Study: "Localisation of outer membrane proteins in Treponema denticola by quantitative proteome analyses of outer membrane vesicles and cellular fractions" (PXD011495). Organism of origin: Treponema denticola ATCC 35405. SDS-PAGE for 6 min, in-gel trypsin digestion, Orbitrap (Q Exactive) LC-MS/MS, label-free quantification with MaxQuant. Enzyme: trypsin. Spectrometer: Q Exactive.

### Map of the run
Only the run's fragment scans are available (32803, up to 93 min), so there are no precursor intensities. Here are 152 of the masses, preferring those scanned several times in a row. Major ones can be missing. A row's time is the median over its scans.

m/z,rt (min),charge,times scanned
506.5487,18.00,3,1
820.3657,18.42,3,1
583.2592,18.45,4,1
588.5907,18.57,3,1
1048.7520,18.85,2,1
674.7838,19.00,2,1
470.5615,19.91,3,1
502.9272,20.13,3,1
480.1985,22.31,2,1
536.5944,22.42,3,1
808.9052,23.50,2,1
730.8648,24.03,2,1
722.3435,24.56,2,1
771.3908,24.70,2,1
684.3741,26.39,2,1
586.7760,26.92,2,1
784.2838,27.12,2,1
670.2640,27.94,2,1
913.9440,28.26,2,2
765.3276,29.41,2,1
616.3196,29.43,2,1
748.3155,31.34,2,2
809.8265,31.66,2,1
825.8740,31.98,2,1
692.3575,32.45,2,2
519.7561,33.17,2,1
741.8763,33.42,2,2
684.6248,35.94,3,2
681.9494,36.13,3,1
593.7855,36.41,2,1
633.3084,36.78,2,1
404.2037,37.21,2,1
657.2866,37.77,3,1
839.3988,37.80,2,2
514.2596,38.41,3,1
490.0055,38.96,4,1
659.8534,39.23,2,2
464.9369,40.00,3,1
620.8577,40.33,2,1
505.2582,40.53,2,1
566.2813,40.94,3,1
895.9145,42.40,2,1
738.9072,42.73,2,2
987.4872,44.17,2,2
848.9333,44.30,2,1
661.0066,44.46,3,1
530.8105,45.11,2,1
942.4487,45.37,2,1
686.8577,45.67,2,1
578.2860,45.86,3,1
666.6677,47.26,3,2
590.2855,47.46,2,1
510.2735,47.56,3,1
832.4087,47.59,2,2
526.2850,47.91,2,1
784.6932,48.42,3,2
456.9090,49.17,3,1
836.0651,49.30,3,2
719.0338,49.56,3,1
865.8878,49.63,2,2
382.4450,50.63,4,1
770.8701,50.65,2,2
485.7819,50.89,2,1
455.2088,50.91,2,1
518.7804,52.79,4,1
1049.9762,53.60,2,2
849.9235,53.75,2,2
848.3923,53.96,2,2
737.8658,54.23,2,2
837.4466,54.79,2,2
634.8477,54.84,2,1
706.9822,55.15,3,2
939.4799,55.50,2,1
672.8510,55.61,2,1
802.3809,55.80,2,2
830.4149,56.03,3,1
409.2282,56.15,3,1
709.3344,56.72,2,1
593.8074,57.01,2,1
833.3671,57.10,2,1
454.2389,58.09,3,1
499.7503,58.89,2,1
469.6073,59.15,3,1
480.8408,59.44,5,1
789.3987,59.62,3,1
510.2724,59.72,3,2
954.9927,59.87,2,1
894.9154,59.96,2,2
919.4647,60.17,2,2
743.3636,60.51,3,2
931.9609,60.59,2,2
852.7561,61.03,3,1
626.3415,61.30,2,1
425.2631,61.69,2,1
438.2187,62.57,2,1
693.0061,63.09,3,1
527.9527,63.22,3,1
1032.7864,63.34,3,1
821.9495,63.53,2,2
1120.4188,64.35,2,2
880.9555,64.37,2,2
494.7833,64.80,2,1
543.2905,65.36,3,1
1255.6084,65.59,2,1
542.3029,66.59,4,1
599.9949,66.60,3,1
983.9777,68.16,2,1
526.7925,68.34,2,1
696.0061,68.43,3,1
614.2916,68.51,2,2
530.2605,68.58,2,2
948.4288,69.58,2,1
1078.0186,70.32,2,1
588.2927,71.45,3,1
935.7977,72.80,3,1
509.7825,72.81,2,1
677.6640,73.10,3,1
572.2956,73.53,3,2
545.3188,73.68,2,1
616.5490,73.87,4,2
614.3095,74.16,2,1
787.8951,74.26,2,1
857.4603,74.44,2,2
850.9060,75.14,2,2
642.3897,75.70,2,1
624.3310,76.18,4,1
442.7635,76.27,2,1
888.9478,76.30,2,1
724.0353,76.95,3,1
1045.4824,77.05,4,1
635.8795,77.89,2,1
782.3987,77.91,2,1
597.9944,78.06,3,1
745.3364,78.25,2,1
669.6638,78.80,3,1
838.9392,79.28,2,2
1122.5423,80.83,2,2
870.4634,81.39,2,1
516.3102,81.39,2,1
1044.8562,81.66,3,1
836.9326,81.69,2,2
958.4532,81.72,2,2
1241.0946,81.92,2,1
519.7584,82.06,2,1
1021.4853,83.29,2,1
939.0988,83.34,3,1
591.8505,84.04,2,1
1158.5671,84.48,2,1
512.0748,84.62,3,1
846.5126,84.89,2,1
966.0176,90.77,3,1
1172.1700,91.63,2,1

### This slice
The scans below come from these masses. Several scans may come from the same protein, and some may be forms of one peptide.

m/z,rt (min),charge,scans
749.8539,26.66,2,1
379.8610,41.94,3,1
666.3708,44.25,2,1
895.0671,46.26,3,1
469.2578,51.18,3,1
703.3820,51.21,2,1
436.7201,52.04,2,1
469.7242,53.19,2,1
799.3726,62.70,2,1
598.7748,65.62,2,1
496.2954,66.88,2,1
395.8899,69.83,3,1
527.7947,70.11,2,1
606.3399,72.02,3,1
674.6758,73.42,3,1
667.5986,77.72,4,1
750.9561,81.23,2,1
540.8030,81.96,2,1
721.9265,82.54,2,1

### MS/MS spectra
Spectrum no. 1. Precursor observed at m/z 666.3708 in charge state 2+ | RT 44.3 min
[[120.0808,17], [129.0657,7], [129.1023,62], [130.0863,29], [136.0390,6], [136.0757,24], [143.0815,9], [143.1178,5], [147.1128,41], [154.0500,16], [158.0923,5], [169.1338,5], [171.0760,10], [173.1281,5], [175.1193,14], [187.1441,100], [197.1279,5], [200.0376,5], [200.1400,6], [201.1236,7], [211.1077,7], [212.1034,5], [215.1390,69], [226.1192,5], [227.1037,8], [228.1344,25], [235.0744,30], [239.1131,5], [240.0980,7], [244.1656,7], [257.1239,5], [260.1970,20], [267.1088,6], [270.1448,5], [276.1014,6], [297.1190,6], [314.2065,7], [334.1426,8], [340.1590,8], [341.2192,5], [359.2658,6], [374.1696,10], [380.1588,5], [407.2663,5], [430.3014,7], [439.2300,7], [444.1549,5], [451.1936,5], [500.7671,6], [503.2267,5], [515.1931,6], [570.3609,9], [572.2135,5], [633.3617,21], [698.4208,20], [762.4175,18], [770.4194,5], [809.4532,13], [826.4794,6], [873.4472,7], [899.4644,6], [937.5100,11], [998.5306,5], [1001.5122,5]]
Best candidate: TIVQQGAGM[Oxidation]AVLK
Assignment confidence: 95%
Peak labels: a(2) (187.14), b(2) (215.14), y(1)-H2O (129.10), y(1) (147.11), y(1)-NH3 (130.09), y(2) (260.20), y(8)-CH4SO (698.42), y(8) (762.42), y(6)-CH4SO (570.36), y(9)-NH3 (873.45), y(4) (430.30), b(3) (314.21), y(3) (359.27), y(9)-CH4SO (826.48), int(AGM[Oxidation]) (276.10), y(10)-NH3 (1001.51), int(IVQ) (341.22), b(2)-H2O (197.13), int(QGA) (257.12)

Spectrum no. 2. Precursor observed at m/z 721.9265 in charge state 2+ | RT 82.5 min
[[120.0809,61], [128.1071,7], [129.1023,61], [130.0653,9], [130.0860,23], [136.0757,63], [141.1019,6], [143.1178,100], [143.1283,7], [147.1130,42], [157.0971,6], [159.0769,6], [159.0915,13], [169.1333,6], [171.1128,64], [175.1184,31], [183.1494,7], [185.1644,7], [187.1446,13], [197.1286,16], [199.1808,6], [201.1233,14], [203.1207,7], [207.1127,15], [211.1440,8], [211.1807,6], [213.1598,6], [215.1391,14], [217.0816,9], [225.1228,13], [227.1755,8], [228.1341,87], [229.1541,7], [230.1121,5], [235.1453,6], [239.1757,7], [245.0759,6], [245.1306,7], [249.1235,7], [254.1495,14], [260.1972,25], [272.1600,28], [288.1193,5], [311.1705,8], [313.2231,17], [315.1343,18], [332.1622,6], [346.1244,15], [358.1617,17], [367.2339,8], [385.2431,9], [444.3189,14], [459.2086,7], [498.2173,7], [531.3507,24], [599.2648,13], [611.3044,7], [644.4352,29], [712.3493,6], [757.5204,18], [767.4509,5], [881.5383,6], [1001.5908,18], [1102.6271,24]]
Best candidate: GLGLTDEILSALLK
Assignment confidence: 99%
Peak labels: a(2) (143.12), b(3) (228.13), b(2) (171.11), y(1)-H2O (129.10), y(1) (147.11), y(6) (644.44), int(GLT) (272.16), y(2) (260.20), y(10) (1102.63), y(5) (531.35), y(1)-NH3 (130.09), y(7) (757.52), y(9) (1001.59), int(DEI) (358.16), int(LT-H2O) (197.13), int(TDE) (346.12), int(LT) (215.14), y(4) (444.32), int(LS) (201.12), int(GLT-H2O) (254.15), int(LT-CO) (187.14), int(LGLT) (385.24), int(TD) (217.08), int(IL) (227.18), int(LTDE) (459.21), int(SA) (159.08), int(IL-CO) (199.18), int(DE) (245.08)

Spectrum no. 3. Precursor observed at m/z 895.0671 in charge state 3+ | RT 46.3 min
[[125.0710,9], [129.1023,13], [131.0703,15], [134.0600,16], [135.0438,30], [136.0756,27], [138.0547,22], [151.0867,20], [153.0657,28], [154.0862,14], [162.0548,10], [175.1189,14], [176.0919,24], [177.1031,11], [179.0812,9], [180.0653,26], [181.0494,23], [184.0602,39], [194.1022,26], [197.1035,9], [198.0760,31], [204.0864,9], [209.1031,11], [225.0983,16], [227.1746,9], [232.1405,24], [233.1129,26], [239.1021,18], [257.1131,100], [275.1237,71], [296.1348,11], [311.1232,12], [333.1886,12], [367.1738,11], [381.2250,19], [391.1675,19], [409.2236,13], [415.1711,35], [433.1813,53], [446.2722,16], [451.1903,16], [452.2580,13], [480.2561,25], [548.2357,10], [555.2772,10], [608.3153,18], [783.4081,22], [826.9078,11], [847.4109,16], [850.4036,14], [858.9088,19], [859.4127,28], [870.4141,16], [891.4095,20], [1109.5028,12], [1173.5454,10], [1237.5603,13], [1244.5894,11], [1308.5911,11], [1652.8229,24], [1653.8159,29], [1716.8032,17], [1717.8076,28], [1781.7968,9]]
Best candidate: none found

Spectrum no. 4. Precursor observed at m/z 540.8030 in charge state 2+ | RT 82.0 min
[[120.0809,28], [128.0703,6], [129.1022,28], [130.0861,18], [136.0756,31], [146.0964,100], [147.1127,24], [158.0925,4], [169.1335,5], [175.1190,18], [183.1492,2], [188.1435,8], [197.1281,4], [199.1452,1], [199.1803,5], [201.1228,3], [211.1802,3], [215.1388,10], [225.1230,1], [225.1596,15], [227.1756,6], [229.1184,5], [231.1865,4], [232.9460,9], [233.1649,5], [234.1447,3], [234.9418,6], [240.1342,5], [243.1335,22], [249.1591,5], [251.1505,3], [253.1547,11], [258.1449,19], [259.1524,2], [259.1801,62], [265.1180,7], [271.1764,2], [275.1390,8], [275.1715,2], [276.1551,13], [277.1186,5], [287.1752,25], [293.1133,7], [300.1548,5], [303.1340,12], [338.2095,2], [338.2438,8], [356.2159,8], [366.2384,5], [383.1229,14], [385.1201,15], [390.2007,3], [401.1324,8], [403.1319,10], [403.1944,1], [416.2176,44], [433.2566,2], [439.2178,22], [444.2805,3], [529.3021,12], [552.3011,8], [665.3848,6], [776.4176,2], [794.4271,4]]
Best candidate: [Delta:H(2)C(2)]-IFELIYEK
Assignment confidence: 90%
Peak labels: a(2) (259.18), b(3) (416.22), Y immonium (136.08), y(1)-H2O (129.10), F immonium (120.08), b(2) (287.18), y(1) (147.11), int(EL) (243.13), y(3) (439.22), y(2)-H2O (258.14), y(1)-NH3 (130.09), y(2) (276.16), b(4) (529.30), int(EL-CO) (215.14), int(ELI) (356.22), y(4) (552.30), int(YE) (293.11), int(YE-CO) (265.12), int(LI) (227.18), y(5) (665.38), int(FE) (277.12), int(LI-CO) (199.18), y(6) (794.43), int(FEL) (390.20), y(6)-H2O (776.42), int(ELI-H2O) (338.21), int(EL-H2O) (225.12)

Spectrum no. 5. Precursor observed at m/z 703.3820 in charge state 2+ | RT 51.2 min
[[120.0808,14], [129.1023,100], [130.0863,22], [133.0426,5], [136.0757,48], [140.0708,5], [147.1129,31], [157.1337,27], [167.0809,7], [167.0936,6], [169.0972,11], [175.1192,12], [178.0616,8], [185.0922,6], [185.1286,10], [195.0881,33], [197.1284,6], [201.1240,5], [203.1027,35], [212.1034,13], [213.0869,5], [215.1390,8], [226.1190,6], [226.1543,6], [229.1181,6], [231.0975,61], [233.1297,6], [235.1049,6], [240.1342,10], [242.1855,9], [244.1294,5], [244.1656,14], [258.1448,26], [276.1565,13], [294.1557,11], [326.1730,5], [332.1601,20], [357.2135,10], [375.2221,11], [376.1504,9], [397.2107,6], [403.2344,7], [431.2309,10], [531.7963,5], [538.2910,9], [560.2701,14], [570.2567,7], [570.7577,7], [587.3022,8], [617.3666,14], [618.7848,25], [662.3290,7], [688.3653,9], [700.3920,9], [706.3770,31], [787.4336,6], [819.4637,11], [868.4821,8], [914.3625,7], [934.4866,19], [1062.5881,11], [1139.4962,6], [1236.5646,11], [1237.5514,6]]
Best candidate: TEIKDLPAYVEK
Assignment confidence: 99%
Peak labels: y(1)-H2O (129.10), b(2) (231.10), Y immonium (136.08), a(2) (203.10), y(6) (706.38), y(1) (147.11), y(2)-H2O (258.14), y(1)-NH3 (130.09), int(PAY) (332.16), y(8) (934.49), int(PAYVE) (560.27), y(2) (276.16), y(7) (819.46), y(3) (375.22), y(9) (1062.59), int(PA) (169.10), y(3)-H2O (357.21), int(PAYV) (431.23), y(6)-H2O (688.37), int(IK) (242.19), b(6) (700.39), y(4) (538.29), b(8) (868.48), b(5) (587.30), int(DL) (229.12), int(DLPA) (397.21), int(DL-CO) (201.12), b(3)-H2O (326.17), y(9)^2 (531.80), int(KD) (244.13), b(2)-H2O (213.09)

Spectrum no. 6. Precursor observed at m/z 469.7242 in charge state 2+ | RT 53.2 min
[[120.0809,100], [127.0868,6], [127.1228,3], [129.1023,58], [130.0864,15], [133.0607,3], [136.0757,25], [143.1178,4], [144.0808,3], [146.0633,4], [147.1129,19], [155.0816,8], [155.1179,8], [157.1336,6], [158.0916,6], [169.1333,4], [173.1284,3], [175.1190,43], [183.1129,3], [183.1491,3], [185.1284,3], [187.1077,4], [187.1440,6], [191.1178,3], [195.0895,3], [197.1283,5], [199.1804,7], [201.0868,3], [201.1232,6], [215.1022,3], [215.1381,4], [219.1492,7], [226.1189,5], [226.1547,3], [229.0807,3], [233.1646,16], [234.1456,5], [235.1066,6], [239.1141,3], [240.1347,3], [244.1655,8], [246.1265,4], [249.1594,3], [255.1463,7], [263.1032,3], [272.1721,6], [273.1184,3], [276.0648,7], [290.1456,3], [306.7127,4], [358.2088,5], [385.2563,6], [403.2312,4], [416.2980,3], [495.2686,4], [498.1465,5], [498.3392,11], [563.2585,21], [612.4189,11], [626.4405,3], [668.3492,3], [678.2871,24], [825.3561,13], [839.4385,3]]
Best candidate: LFDC[Carbamidomethyl]LDR
Assignment confidence: 95%
Peak labels: F immonium (120.08), y(1) (175.12), y(5) (678.29), y(4) (563.26), a(2) (233.16), y(6) (825.36), int(DC[Carbamidomethyl]) (276.06), y(1)-NH3 (158.09), int(FD-CO) (235.11), y(3) (403.23), y(2) (290.15), y(2)-NH3 (273.12), int(FD) (263.10)

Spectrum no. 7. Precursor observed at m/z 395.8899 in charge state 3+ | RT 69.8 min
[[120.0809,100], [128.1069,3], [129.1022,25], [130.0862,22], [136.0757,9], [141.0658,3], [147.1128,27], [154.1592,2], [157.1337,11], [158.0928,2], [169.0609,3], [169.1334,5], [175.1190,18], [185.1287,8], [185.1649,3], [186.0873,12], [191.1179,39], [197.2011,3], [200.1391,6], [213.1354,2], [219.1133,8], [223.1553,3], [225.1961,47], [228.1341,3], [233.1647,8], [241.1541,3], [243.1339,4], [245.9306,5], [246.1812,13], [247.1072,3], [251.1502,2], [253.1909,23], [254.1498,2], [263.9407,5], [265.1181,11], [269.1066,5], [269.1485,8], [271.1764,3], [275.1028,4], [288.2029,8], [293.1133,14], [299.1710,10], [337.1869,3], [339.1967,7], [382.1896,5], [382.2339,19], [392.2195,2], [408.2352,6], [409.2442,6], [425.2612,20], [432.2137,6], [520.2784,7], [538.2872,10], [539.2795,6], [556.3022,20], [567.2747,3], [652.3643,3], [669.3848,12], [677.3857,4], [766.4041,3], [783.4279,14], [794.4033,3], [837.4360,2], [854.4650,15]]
Best candidate: AFIANLMHIR
Assignment confidence: 99%
Peak labels: F immonium (120.08), a(2) (191.12), y(4) (556.30), y(3) (425.26), y(1) (175.12), y(7) (854.47), y(6) (783.43), y(5) (669.38), int(AN) (186.09), int(IA-CO) (157.13), int(IAN) (299.17), y(2) (288.20), b(2) (219.11), int(IA) (185.13), y(3)-NH3 (408.24), y(4)-NH3 (539.28), int(NL-CO) (200.14), int(MH) (269.11), int(LMH) (382.19), int(NL) (228.13), int(HI-CO) (223.16), y(2)-NH3 (271.18), y(5)-NH3 (652.36), y(6)-NH3 (766.40), int(HI) (251.15), y(1)-NH3 (158.09), y(7)-NH3 (837.44), y(3)^2 (213.14), y(6)^2 (392.22)

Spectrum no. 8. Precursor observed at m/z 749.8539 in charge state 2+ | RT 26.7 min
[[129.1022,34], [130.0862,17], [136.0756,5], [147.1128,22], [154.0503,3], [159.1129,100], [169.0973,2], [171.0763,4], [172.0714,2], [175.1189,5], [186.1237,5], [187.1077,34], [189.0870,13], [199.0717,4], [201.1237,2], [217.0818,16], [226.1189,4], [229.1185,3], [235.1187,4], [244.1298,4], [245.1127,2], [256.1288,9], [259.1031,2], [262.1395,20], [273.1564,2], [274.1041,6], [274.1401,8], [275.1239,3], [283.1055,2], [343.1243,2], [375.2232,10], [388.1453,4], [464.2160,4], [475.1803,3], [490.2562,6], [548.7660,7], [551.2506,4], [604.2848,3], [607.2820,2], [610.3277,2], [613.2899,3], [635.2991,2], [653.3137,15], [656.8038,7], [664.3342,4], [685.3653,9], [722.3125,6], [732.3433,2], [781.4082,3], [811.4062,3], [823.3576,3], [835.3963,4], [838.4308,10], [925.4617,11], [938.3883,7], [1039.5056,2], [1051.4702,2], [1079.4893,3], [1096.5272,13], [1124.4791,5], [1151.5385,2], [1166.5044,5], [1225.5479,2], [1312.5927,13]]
Best candidate: SVSEGNSGKYDIDK
Assignment confidence: 99%
Peak labels: a(2) (159.11), y(1)-H2O (129.10), b(2) (187.11), y(1) (147.11), y(2) (262.14), y(1)-NH3 (130.09), int(SE) (217.08), y(5) (653.31), y(12) (1312.59), y(10) (1096.53), int(SE-CO) (189.09), y(8) (925.46), y(3) (375.22), y(7) (838.43), b(3)-H2O (256.13), b(3) (274.14), y(10)^2 (548.77), y(12)^2 (656.80), int(SEG) (274.10), int(GK) (186.12), b(11) (1124.48), Y immonium (136.08), int(SEGN) (388.15), y(2)-H2O (244.13), int(GKYD) (464.22), int(SE-H2O) (199.07), y(6) (781.41), y(11)-H2O^2 (604.28), y(11)^2 (613.29), int(DI) (229.12), int(GNS) (259.10), y(2)-NH3 (245.11), y(9) (1039.51), int(SGK) (273.16), b(2)-H2O (169.10), y(5)-H2O (635.30), int(GN) (172.07), int(DI-CO) (201.12)

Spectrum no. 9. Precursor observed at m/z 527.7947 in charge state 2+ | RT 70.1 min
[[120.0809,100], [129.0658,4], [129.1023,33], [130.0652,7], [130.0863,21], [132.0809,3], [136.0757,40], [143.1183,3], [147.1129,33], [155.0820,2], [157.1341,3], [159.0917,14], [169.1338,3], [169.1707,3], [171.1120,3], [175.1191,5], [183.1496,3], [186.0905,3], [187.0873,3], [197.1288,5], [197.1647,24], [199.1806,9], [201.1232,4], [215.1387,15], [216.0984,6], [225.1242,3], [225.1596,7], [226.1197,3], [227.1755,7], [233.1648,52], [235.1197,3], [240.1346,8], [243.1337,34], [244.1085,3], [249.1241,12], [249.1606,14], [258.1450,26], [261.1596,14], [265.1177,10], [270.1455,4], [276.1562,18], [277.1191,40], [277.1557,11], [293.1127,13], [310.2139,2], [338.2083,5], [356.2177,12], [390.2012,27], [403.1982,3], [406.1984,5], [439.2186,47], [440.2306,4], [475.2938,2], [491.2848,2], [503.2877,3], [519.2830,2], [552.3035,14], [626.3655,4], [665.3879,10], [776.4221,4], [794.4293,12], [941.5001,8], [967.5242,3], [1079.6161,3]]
Relative to scan 4, this peptide measures about 26.02 Da lighter. The peaks in common include that scan's y(1), y(2), y(3), y(4), y(5) and y(6). Moved by the same mass: scan 4's b(2) to 261.16, b(3) to 390.20, b(4) to 503.29.
Best candidate: IFELIYEK
Assignment confidence: 99%
Peak labels: F immonium (120.08), a(2) (233.16), y(3) (439.22), int(FE) (277.12), Y immonium (136.08), int(EL) (243.13), y(1)-H2O (129.10), y(1) (147.11), b(3) (390.20), y(2)-H2O (258.15), y(1)-NH3 (130.09), y(2) (276.16), int(EL-CO) (215.14), y(4) (552.30), b(2) (261.16), int(IY-CO) (249.16), int(YE) (293.11), int(ELI) (356.22), int(FE-CO) (249.12), y(6) (794.43), int(IY) (277.16), y(5) (665.39), int(YE-CO) (265.12), int(LI-CO) (199.18), y(7) (941.50), int(LI) (227.18), int(ELI-H2O) (338.21), int(IYE) (406.20), y(6)-H2O (776.42), b(4) (503.29), int(EL-H2O) (225.12), parent-NH3^2 (519.28), a(4) (475.29)

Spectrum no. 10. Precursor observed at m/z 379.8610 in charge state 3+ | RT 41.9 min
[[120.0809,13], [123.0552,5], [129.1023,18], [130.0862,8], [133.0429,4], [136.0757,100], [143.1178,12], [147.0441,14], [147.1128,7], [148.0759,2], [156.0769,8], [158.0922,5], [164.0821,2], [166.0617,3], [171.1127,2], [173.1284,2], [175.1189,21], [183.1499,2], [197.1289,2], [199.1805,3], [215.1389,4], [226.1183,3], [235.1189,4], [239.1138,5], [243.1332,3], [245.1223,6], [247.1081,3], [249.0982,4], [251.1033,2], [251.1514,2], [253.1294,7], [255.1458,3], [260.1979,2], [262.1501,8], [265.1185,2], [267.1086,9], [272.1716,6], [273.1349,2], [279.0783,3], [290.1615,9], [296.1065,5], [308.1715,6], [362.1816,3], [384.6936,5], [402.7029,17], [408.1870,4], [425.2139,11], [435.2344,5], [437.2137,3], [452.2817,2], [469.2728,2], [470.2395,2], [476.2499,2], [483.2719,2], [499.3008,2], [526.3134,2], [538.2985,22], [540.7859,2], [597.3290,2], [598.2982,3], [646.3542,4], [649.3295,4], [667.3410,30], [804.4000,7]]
Best candidate: YGIHELYSR
Assignment confidence: 99%
Peak labels: Y immonium (136.08), y(5) (667.34), y(4) (538.30), y(1) (175.12), y(6)^2 (402.70), int(GI-CO) (143.12), y(3) (425.21), int(HE) (267.11), y(2) (262.15), y(6) (804.40), int(GIH) (308.17), y(2)-NH3 (245.12), int(HE-CO) (239.11), y(1)-NH3 (158.09), int(HE-H2O) (249.10), y(3)-NH3 (408.19), y(5)-H2O (649.33), int(EL-CO) (215.14), int(EL) (243.13), int(GIHE) (437.21), int(IH) (251.15), int(YS) (251.10), int(GI) (171.11)

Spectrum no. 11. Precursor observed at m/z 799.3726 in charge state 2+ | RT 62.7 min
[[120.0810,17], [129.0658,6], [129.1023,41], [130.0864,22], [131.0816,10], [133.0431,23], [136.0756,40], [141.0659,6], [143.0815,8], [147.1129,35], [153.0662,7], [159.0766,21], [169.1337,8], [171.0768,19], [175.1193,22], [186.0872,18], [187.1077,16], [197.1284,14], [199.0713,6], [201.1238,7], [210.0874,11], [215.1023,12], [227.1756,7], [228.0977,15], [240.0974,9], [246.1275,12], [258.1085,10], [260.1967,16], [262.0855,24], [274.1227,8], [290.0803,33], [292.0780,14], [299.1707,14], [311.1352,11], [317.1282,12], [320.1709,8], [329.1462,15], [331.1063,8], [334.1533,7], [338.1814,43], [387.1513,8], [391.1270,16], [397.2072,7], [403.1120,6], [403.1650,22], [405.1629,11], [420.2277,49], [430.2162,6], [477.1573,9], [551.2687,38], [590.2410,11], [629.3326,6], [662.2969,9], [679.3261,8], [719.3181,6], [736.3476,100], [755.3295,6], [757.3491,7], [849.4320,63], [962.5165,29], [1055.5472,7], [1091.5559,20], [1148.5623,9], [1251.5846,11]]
Best candidate: ASSTC[Carbamidomethyl]EIIGQMC[Carbamidomethyl]LK
Assignment confidence: 99%
Peak labels: y(6) (736.35), y(7) (849.43), y(3) (420.23), y(1)-H2O (129.10), y(4) (551.27), y(1) (147.11), int(C[Carbamidomethyl]E) (290.08), y(8) (962.52), int(TC[Carbamidomethyl]) (262.09), C(cam) immonium (133.04), y(1)-NH3 (130.09), int(C[Carbamidomethyl]EI) (403.17), b(2) (159.08), y(9) (1091.56), int(GQ) (186.09), int(TC[Carbamidomethyl]E) (391.13), y(2) (260.20), b(4)-H2O (329.15), b(3)-H2O (228.10), int(IGQ) (299.17), int(MC[Carbamidomethyl]) (292.08), int(C[Carbamidomethyl]L-CO) (246.13), int(GQM) (317.13), y(10) (1251.58), int(MC[Carbamidomethyl]L) (405.16), a(2) (131.08), y(5)-NH3 (662.30), int(GQMC[Carbamidomethyl]) (477.16), int(C[Carbamidomethyl]L) (274.12), y(5) (679.33), int(II) (227.18), b(2)-H2O (141.07), y(6)-NH3 (719.32)

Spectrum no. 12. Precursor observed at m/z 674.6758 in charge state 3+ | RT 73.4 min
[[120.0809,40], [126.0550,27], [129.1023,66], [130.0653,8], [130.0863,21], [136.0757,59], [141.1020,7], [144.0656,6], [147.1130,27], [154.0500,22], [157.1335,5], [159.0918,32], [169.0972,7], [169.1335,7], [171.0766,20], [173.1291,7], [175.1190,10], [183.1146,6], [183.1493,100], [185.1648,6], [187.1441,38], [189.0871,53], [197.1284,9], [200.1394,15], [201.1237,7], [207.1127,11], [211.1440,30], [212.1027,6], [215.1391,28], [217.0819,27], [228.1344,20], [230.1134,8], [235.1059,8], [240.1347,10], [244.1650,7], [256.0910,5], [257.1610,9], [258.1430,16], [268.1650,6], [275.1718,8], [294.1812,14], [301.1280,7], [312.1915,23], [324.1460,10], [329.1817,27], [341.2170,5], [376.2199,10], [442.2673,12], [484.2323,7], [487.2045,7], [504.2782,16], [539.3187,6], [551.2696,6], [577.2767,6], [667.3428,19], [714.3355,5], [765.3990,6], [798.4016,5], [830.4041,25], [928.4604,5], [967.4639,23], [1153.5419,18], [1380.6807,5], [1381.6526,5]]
Best candidate: SEPITINIWHYYGATQK with an M+1 precursor
Assignment confidence: 85%
Runners-up: SEPITIN[Deamidated]IWHYYGATQK 15%
Peak labels (first sequence): y(1)-H2O (129.10), Y immonium (136.08), a(2) (189.09), W immonium (159.09), b(2) (217.08), int(TIN) (329.18), y(1) (147.11), y(7) (830.40), y(8) (967.46), int(PIT) (312.19), y(1)-NH3 (130.09), y(6) (667.34), y(9) (1153.54), y(2)-NH3 (258.14), y(5) (504.28), int(PIT-H2O) (294.18), int(ITIN) (442.27), y(3) (376.22), y(2)-H2O (257.16), y(2) (275.17), int(GAT) (230.11), y(8)^2 (484.23), int(PITIN) (539.32), y(9)^2 (577.28), int(GAT-H2O) (212.10), int(NIWH) (551.27), y(11) (1380.68), int(INI) (341.22)

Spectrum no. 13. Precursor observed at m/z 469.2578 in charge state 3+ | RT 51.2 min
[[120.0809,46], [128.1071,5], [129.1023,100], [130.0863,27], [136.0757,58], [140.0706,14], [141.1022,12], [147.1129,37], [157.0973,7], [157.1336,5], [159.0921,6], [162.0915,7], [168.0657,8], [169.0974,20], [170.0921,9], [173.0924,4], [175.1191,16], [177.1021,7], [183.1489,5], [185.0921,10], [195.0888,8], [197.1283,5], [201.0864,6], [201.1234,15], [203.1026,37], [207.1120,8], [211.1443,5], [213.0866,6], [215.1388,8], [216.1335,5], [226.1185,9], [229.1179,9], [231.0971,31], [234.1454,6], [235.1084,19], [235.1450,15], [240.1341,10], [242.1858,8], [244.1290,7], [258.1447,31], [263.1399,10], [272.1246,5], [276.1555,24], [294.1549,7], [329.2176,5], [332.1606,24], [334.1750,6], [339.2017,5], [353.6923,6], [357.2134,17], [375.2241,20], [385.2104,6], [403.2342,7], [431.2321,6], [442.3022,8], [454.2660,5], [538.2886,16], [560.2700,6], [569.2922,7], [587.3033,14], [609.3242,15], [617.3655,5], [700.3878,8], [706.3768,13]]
Same neutral mass as scan 5, at another charge and at about the same time. Shared peaks include that scan's b(2), b(5), b(6), y(1), y(2), y(3), y(4) and y(6).
Best candidate: TEIKDLPAYVEK
Assignment confidence: 99%
Peak labels: y(1)-H2O (129.10), Y immonium (136.08), a(2) (203.10), y(1) (147.11), y(2)-H2O (258.14), b(2) (231.10), y(1)-NH3 (130.09), int(PAY) (332.16), y(2) (276.16), int(PA) (169.10), y(3) (375.22), int(AY) (235.11), y(3)-H2O (357.21), y(4) (538.29), y(5) (609.32), int(YV-CO) (235.15), int(DL-CO) (201.12), b(5) (587.30), y(6) (706.38), int(PA-CO) (141.10), int(YV) (263.14), int(DL) (229.12), int(AY-CO) (207.11), int(IK) (242.19), b(6) (700.39), b(5)^2 (294.15), int(KD) (244.13), b(5)-H2O (569.29), y(6)^2 (353.69), int(PAYV) (431.23), b(2)-H2O (213.09), int(AYV) (334.18), int(PAYVE) (560.27), int(LP) (211.14), int(LP-CO) (183.15), b(4)-H2O (454.27), int(KD-CO) (216.13)

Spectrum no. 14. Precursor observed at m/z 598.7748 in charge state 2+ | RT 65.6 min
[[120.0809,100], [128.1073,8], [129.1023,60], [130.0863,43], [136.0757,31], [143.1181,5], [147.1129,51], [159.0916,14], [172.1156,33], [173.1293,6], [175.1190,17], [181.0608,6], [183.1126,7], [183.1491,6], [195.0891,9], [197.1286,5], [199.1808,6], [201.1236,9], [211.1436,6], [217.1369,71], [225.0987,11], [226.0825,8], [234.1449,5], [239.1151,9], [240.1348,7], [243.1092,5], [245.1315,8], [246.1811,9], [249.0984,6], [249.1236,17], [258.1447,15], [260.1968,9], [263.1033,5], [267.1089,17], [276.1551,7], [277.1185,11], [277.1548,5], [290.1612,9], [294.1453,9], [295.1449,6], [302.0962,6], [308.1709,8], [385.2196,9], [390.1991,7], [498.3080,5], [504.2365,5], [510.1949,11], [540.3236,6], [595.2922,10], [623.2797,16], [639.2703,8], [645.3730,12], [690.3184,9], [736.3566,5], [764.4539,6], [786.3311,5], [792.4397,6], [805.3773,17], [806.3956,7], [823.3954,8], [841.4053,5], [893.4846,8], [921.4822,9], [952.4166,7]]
Best candidate: MIFDWNNEK
Assignment confidence: 95%
Peak labels: F immonium (120.08), a(2) (217.14), y(1)-H2O (129.10), y(1) (147.11), y(1)-NH3 (130.09), y(2)-H2O (258.14), W immonium (159.09), y(5) (690.32), b(2) (245.13), y(3) (390.20), y(2) (276.16), y(7) (952.42), y(4) (504.24)
Looks chimeric with: HEENILSLIK [z=2] - y(2) (260.20), b(2) (267.11), b(4) (510.19), b(5) (623.28), b(6) (736.36), b(7) (823.40)

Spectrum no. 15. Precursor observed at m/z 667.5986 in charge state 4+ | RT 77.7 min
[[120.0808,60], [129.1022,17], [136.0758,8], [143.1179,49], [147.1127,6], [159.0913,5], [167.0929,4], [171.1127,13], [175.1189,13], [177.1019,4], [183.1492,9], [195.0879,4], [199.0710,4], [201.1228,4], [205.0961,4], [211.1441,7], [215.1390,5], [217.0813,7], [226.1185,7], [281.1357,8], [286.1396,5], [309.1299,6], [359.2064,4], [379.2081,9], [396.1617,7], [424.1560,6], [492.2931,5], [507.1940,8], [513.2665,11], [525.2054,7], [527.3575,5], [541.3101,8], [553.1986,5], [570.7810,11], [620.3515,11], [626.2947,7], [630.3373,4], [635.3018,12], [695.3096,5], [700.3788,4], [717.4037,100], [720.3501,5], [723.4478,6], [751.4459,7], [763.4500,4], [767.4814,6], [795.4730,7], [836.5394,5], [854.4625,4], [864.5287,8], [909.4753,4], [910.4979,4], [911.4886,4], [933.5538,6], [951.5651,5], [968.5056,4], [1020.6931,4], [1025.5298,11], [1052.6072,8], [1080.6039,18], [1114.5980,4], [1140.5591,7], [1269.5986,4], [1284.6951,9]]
Best candidate: GIDVRPILSEFGIEDGGGHPGAIGFR with an M+1 precursor
Assignment confidence: 99%
Peak labels: y(7) (717.40), F immonium (120.08), a(2) (143.12), b(10) (1080.60), y(1) (175.12), b(2) (171.11), y(13)^2 (635.30), y(11) (1025.53), y(11)^2 (513.27), y(12)^2 (570.78), y(6) (620.35), int(PI-CO) (183.15), y(3) (379.21), b(12) (1284.70), a(10) (1052.61), b(8) (864.53), b(5) (541.31), b(7) (751.45), y(12) (1140.56), int(SE) (217.08), y(13)-H2O^2 (626.29), int(PGA) (226.12), int(PI) (211.14), int(GGGH) (309.13), b(9)-H2O (933.55), a(7) (723.45), y(15)^2 (720.35), b(9) (951.57), b(3) (286.14), y(4) (492.29), a(8) (836.54), y(13) (1269.60), int(SE-H2O) (199.07), y(8) (854.46), int(FG) (205.10), y(7)-NH3 (700.38), int(LS) (201.12), y(9) (911.49), y(7)^2 (359.21), int(GH) (195.09), int(GH-CO) (167.09), int(FG-CO) (177.10), y(10) (968.51)

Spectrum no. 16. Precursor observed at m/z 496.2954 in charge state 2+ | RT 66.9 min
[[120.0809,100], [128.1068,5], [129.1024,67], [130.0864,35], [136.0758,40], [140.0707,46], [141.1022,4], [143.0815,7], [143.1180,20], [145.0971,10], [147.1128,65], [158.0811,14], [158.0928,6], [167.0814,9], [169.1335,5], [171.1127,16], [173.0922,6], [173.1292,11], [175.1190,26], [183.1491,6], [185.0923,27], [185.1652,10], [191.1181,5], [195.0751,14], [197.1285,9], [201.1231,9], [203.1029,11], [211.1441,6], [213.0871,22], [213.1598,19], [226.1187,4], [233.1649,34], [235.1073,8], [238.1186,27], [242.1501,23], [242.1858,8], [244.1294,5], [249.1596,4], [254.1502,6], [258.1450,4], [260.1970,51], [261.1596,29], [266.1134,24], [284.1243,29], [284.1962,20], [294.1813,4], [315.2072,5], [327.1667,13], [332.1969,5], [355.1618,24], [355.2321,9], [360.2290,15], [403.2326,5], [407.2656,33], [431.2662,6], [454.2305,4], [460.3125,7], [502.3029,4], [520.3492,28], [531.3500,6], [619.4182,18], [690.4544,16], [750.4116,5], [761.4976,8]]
Best candidate: ETAAVLFLK
Assignment confidence: 99%
Peak labels: F immonium (120.08), y(1)-H2O (129.10), y(1) (147.11), y(2) (260.20), y(1)-NH3 (130.09), y(3) (407.27), b(3)-H2O (284.12), y(4) (520.35), b(4)-H2O (355.16), int(AAV) (242.15), b(2)-H2O (213.09), int(AVL) (284.20), y(5) (619.42), y(6) (690.45), int(VLF) (360.23), a(2) (203.10), int(AAVL) (355.23), y(7) (761.50), y(2)-H2O (242.19), int(AVLF) (431.27), int(TAA) (244.13), int(TAA-H2O) (226.12), b(5)-H2O (454.23)

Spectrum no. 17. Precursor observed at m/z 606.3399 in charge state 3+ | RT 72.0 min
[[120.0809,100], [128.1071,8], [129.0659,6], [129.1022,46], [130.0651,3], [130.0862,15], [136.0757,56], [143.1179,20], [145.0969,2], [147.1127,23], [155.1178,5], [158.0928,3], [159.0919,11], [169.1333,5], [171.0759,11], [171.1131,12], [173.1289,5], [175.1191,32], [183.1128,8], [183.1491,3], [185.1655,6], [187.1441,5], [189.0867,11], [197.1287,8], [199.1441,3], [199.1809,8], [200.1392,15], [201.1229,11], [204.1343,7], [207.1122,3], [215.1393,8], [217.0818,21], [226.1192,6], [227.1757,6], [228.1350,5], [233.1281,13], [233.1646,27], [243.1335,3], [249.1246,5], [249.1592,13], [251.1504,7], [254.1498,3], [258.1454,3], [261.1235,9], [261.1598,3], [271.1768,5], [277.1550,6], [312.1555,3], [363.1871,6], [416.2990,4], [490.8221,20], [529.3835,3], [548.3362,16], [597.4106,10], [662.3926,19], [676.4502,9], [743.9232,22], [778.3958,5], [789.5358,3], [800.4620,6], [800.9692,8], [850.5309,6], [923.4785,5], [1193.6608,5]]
Best candidate: TDIYLDDINRPVLIR with an M+1 precursor
Assignment confidence: 99%
Peak labels: Y immonium (136.08), y(1) (175.12), y(12)^2 (743.92), b(2) (217.08), y(8)^2 (490.82), y(11)^2 (662.39), y(9)^2 (548.34), a(2) (189.09), y(5) (597.41), y(13)^2 M+1 (800.97), y(13)^2 (800.46), y(7)-NH3 (850.53), y(2)-NH3 (271.18), y(10)-NH3 (1193.66), b(3)-H2O (312.16), y(1)-NH3 (158.09)

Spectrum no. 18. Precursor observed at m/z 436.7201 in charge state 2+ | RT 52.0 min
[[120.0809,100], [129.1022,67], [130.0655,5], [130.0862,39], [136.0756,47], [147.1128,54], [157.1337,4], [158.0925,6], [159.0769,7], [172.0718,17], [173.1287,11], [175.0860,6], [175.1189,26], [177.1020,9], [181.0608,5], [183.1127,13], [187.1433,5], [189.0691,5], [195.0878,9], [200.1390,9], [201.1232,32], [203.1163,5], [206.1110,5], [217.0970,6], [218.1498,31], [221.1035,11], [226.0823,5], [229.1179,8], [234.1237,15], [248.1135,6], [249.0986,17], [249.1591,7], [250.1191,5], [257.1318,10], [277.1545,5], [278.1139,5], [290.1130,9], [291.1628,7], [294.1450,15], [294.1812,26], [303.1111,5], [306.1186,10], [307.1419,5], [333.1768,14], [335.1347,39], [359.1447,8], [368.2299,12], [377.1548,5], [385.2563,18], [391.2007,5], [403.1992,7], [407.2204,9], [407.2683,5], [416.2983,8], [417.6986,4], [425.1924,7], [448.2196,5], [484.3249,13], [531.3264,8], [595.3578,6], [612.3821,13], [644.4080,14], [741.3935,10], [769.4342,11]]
Best candidate: MGNYLFK
Assignment confidence: 99%
Peak labels: F immonium (120.08), y(1)-H2O (129.10), y(1) (147.11), Y immonium (136.08), int(GNY) (335.13), y(1)-NH3 (130.09), y(2) (294.18), y(6) (741.39), y(2)-NH3 (277.15), b(3) (303.11), int(NYL) (391.20), y(3) (407.27), b(2) (189.07), int(GNYL) (448.22)

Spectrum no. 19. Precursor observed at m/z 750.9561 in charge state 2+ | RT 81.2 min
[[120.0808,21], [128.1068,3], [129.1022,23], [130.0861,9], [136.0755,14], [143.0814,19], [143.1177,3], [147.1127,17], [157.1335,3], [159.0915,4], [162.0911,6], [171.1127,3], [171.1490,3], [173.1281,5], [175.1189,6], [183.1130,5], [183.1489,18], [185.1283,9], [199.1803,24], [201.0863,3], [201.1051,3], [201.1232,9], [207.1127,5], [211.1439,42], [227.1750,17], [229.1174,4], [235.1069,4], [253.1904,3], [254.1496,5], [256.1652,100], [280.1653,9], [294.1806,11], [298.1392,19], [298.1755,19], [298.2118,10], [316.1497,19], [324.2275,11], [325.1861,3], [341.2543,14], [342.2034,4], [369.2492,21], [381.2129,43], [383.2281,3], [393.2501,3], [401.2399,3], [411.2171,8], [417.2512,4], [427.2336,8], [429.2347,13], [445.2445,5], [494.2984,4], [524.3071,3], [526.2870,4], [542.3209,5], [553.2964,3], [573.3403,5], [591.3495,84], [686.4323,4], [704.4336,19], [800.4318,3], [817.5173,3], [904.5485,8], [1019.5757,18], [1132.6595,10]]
Best candidate: AALLIDSILPISFK
Assignment confidence: 99%
Peak labels: b(3) (256.17), y(5) (591.35), y(3) (381.21), int(LP) (211.14), int(LL-CO) (199.18), y(1)-H2O (129.10), F immonium (120.08), b(4) (369.25), int(PIS) (298.18), int(IDS) (316.15), y(6) (704.43), int(IDS-H2O) (298.14), b(2) (143.08), int(LP-CO) (183.15), y(9) (1019.58), int(LL) (227.18), y(1) (147.11), a(4) (341.25), int(LIDS) (429.23), y(2) (294.18), int(ILP) (324.23), y(10) (1132.66), int(ALL) (298.21), int(AL) (185.13), y(1)-NH3 (130.09), int(PIS-H2O) (280.17), int(SI) (201.12), y(8) (904.55), int(SF-CO) (207.11), y(5)-H2O (573.34), int(SI-CO) (173.13), int(PISF) (445.24), int(SI-H2O) (183.11), int(LID) (342.20), y(4) (494.30), int(ID) (229.12), int(SF) (235.11), y(7) (817.52), int(AL-CO) (157.13)

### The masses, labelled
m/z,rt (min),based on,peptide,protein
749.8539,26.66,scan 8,SVSEGNSGKYDIDK,Lipoprotein (Q73KZ1)
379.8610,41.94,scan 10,YGIHELYSR,DHH superfamily protein (Q73KU5)
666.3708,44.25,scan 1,TIVQQGAGM[Oxidation]AVLK,Lipoprotein (Q73KZ1)
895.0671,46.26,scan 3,not assigned,-
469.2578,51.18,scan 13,TEIKDLPAYVEK,DHH superfamily protein (Q73KU5)
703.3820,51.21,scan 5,TEIKDLPAYVEK,DHH superfamily protein (Q73KU5)
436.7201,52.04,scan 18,MGNYLFK,DHH superfamily protein (Q73KU5)
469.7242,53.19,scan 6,LFDC[Carbamidomethyl]LDR,DNA-binding response regulator (Q73RQ2)
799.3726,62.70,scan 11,ASSTC[Carbamidomethyl]EIIGQMC[Carbamidomethyl]LK,DHH superfamily protein (Q73KU5)
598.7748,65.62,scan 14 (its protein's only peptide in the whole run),MIFDWNNEK,"Toxin-antitoxin system, toxin component (Q73LS4) (rests on one peptide)"
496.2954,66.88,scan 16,ETAAVLFLK,Lipoprotein (Q73KZ1)
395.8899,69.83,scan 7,AFIANLMHIR,DNA-binding response regulator (Q73RQ2)
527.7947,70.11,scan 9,IFELIYEK,DHH superfamily protein (Q73KU5)
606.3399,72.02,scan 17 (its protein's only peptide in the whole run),TDIYLDDINRPVLIR with an M+1 precursor,OmpA family protein (Q73L73) (rests on one peptide)
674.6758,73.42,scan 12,SEPITINIWHYYGATQK with an M+1 precursor,Lipoprotein (Q73KZ1)
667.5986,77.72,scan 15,GIDVRPILSEFGIEDGGGHPGAIGFR with an M+1 precursor,DHH superfamily protein (Q73KU5)
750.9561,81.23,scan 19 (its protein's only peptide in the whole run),AALLIDSILPISFK,OmpA family protein (Q73L73) (rests on one peptide)
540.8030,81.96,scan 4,[Delta:H(2)C(2)]-IFELIYEK,DHH superfamily protein (Q73KU5)
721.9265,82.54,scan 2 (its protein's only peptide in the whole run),GLGLTDEILSALLK,citC (rests on one peptide)

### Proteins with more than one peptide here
- Scans 1, 8, 12 and 16: 4 peptides of Lipoprotein (TDE_2076, Q73KZ1). These scans cover residues 22-35, 40-56, 336-348 and 354-362 of its 492 residues.
- Scans 4, 5, 9, 10, 11, 13, 15 and 18: 6 peptides of DHH superfamily protein (TDE_2122, Q73KU5). These scans cover residues 26-33, 159-172, 183-191, 207-213, 343-368 and 372-383 of its 394 residues.
- Scans 6 and 7: 2 peptides of DNA-binding response regulator (TDE_0033, Q73RQ2). These scans cover residues 114-120 and 192-201 of its 239 residues.
- Scans 17 and 19: 2 peptides of OmpA family protein (TDE_1992, Q73L73). These scans cover residues 117-130 and 247-261 of its 452 residues.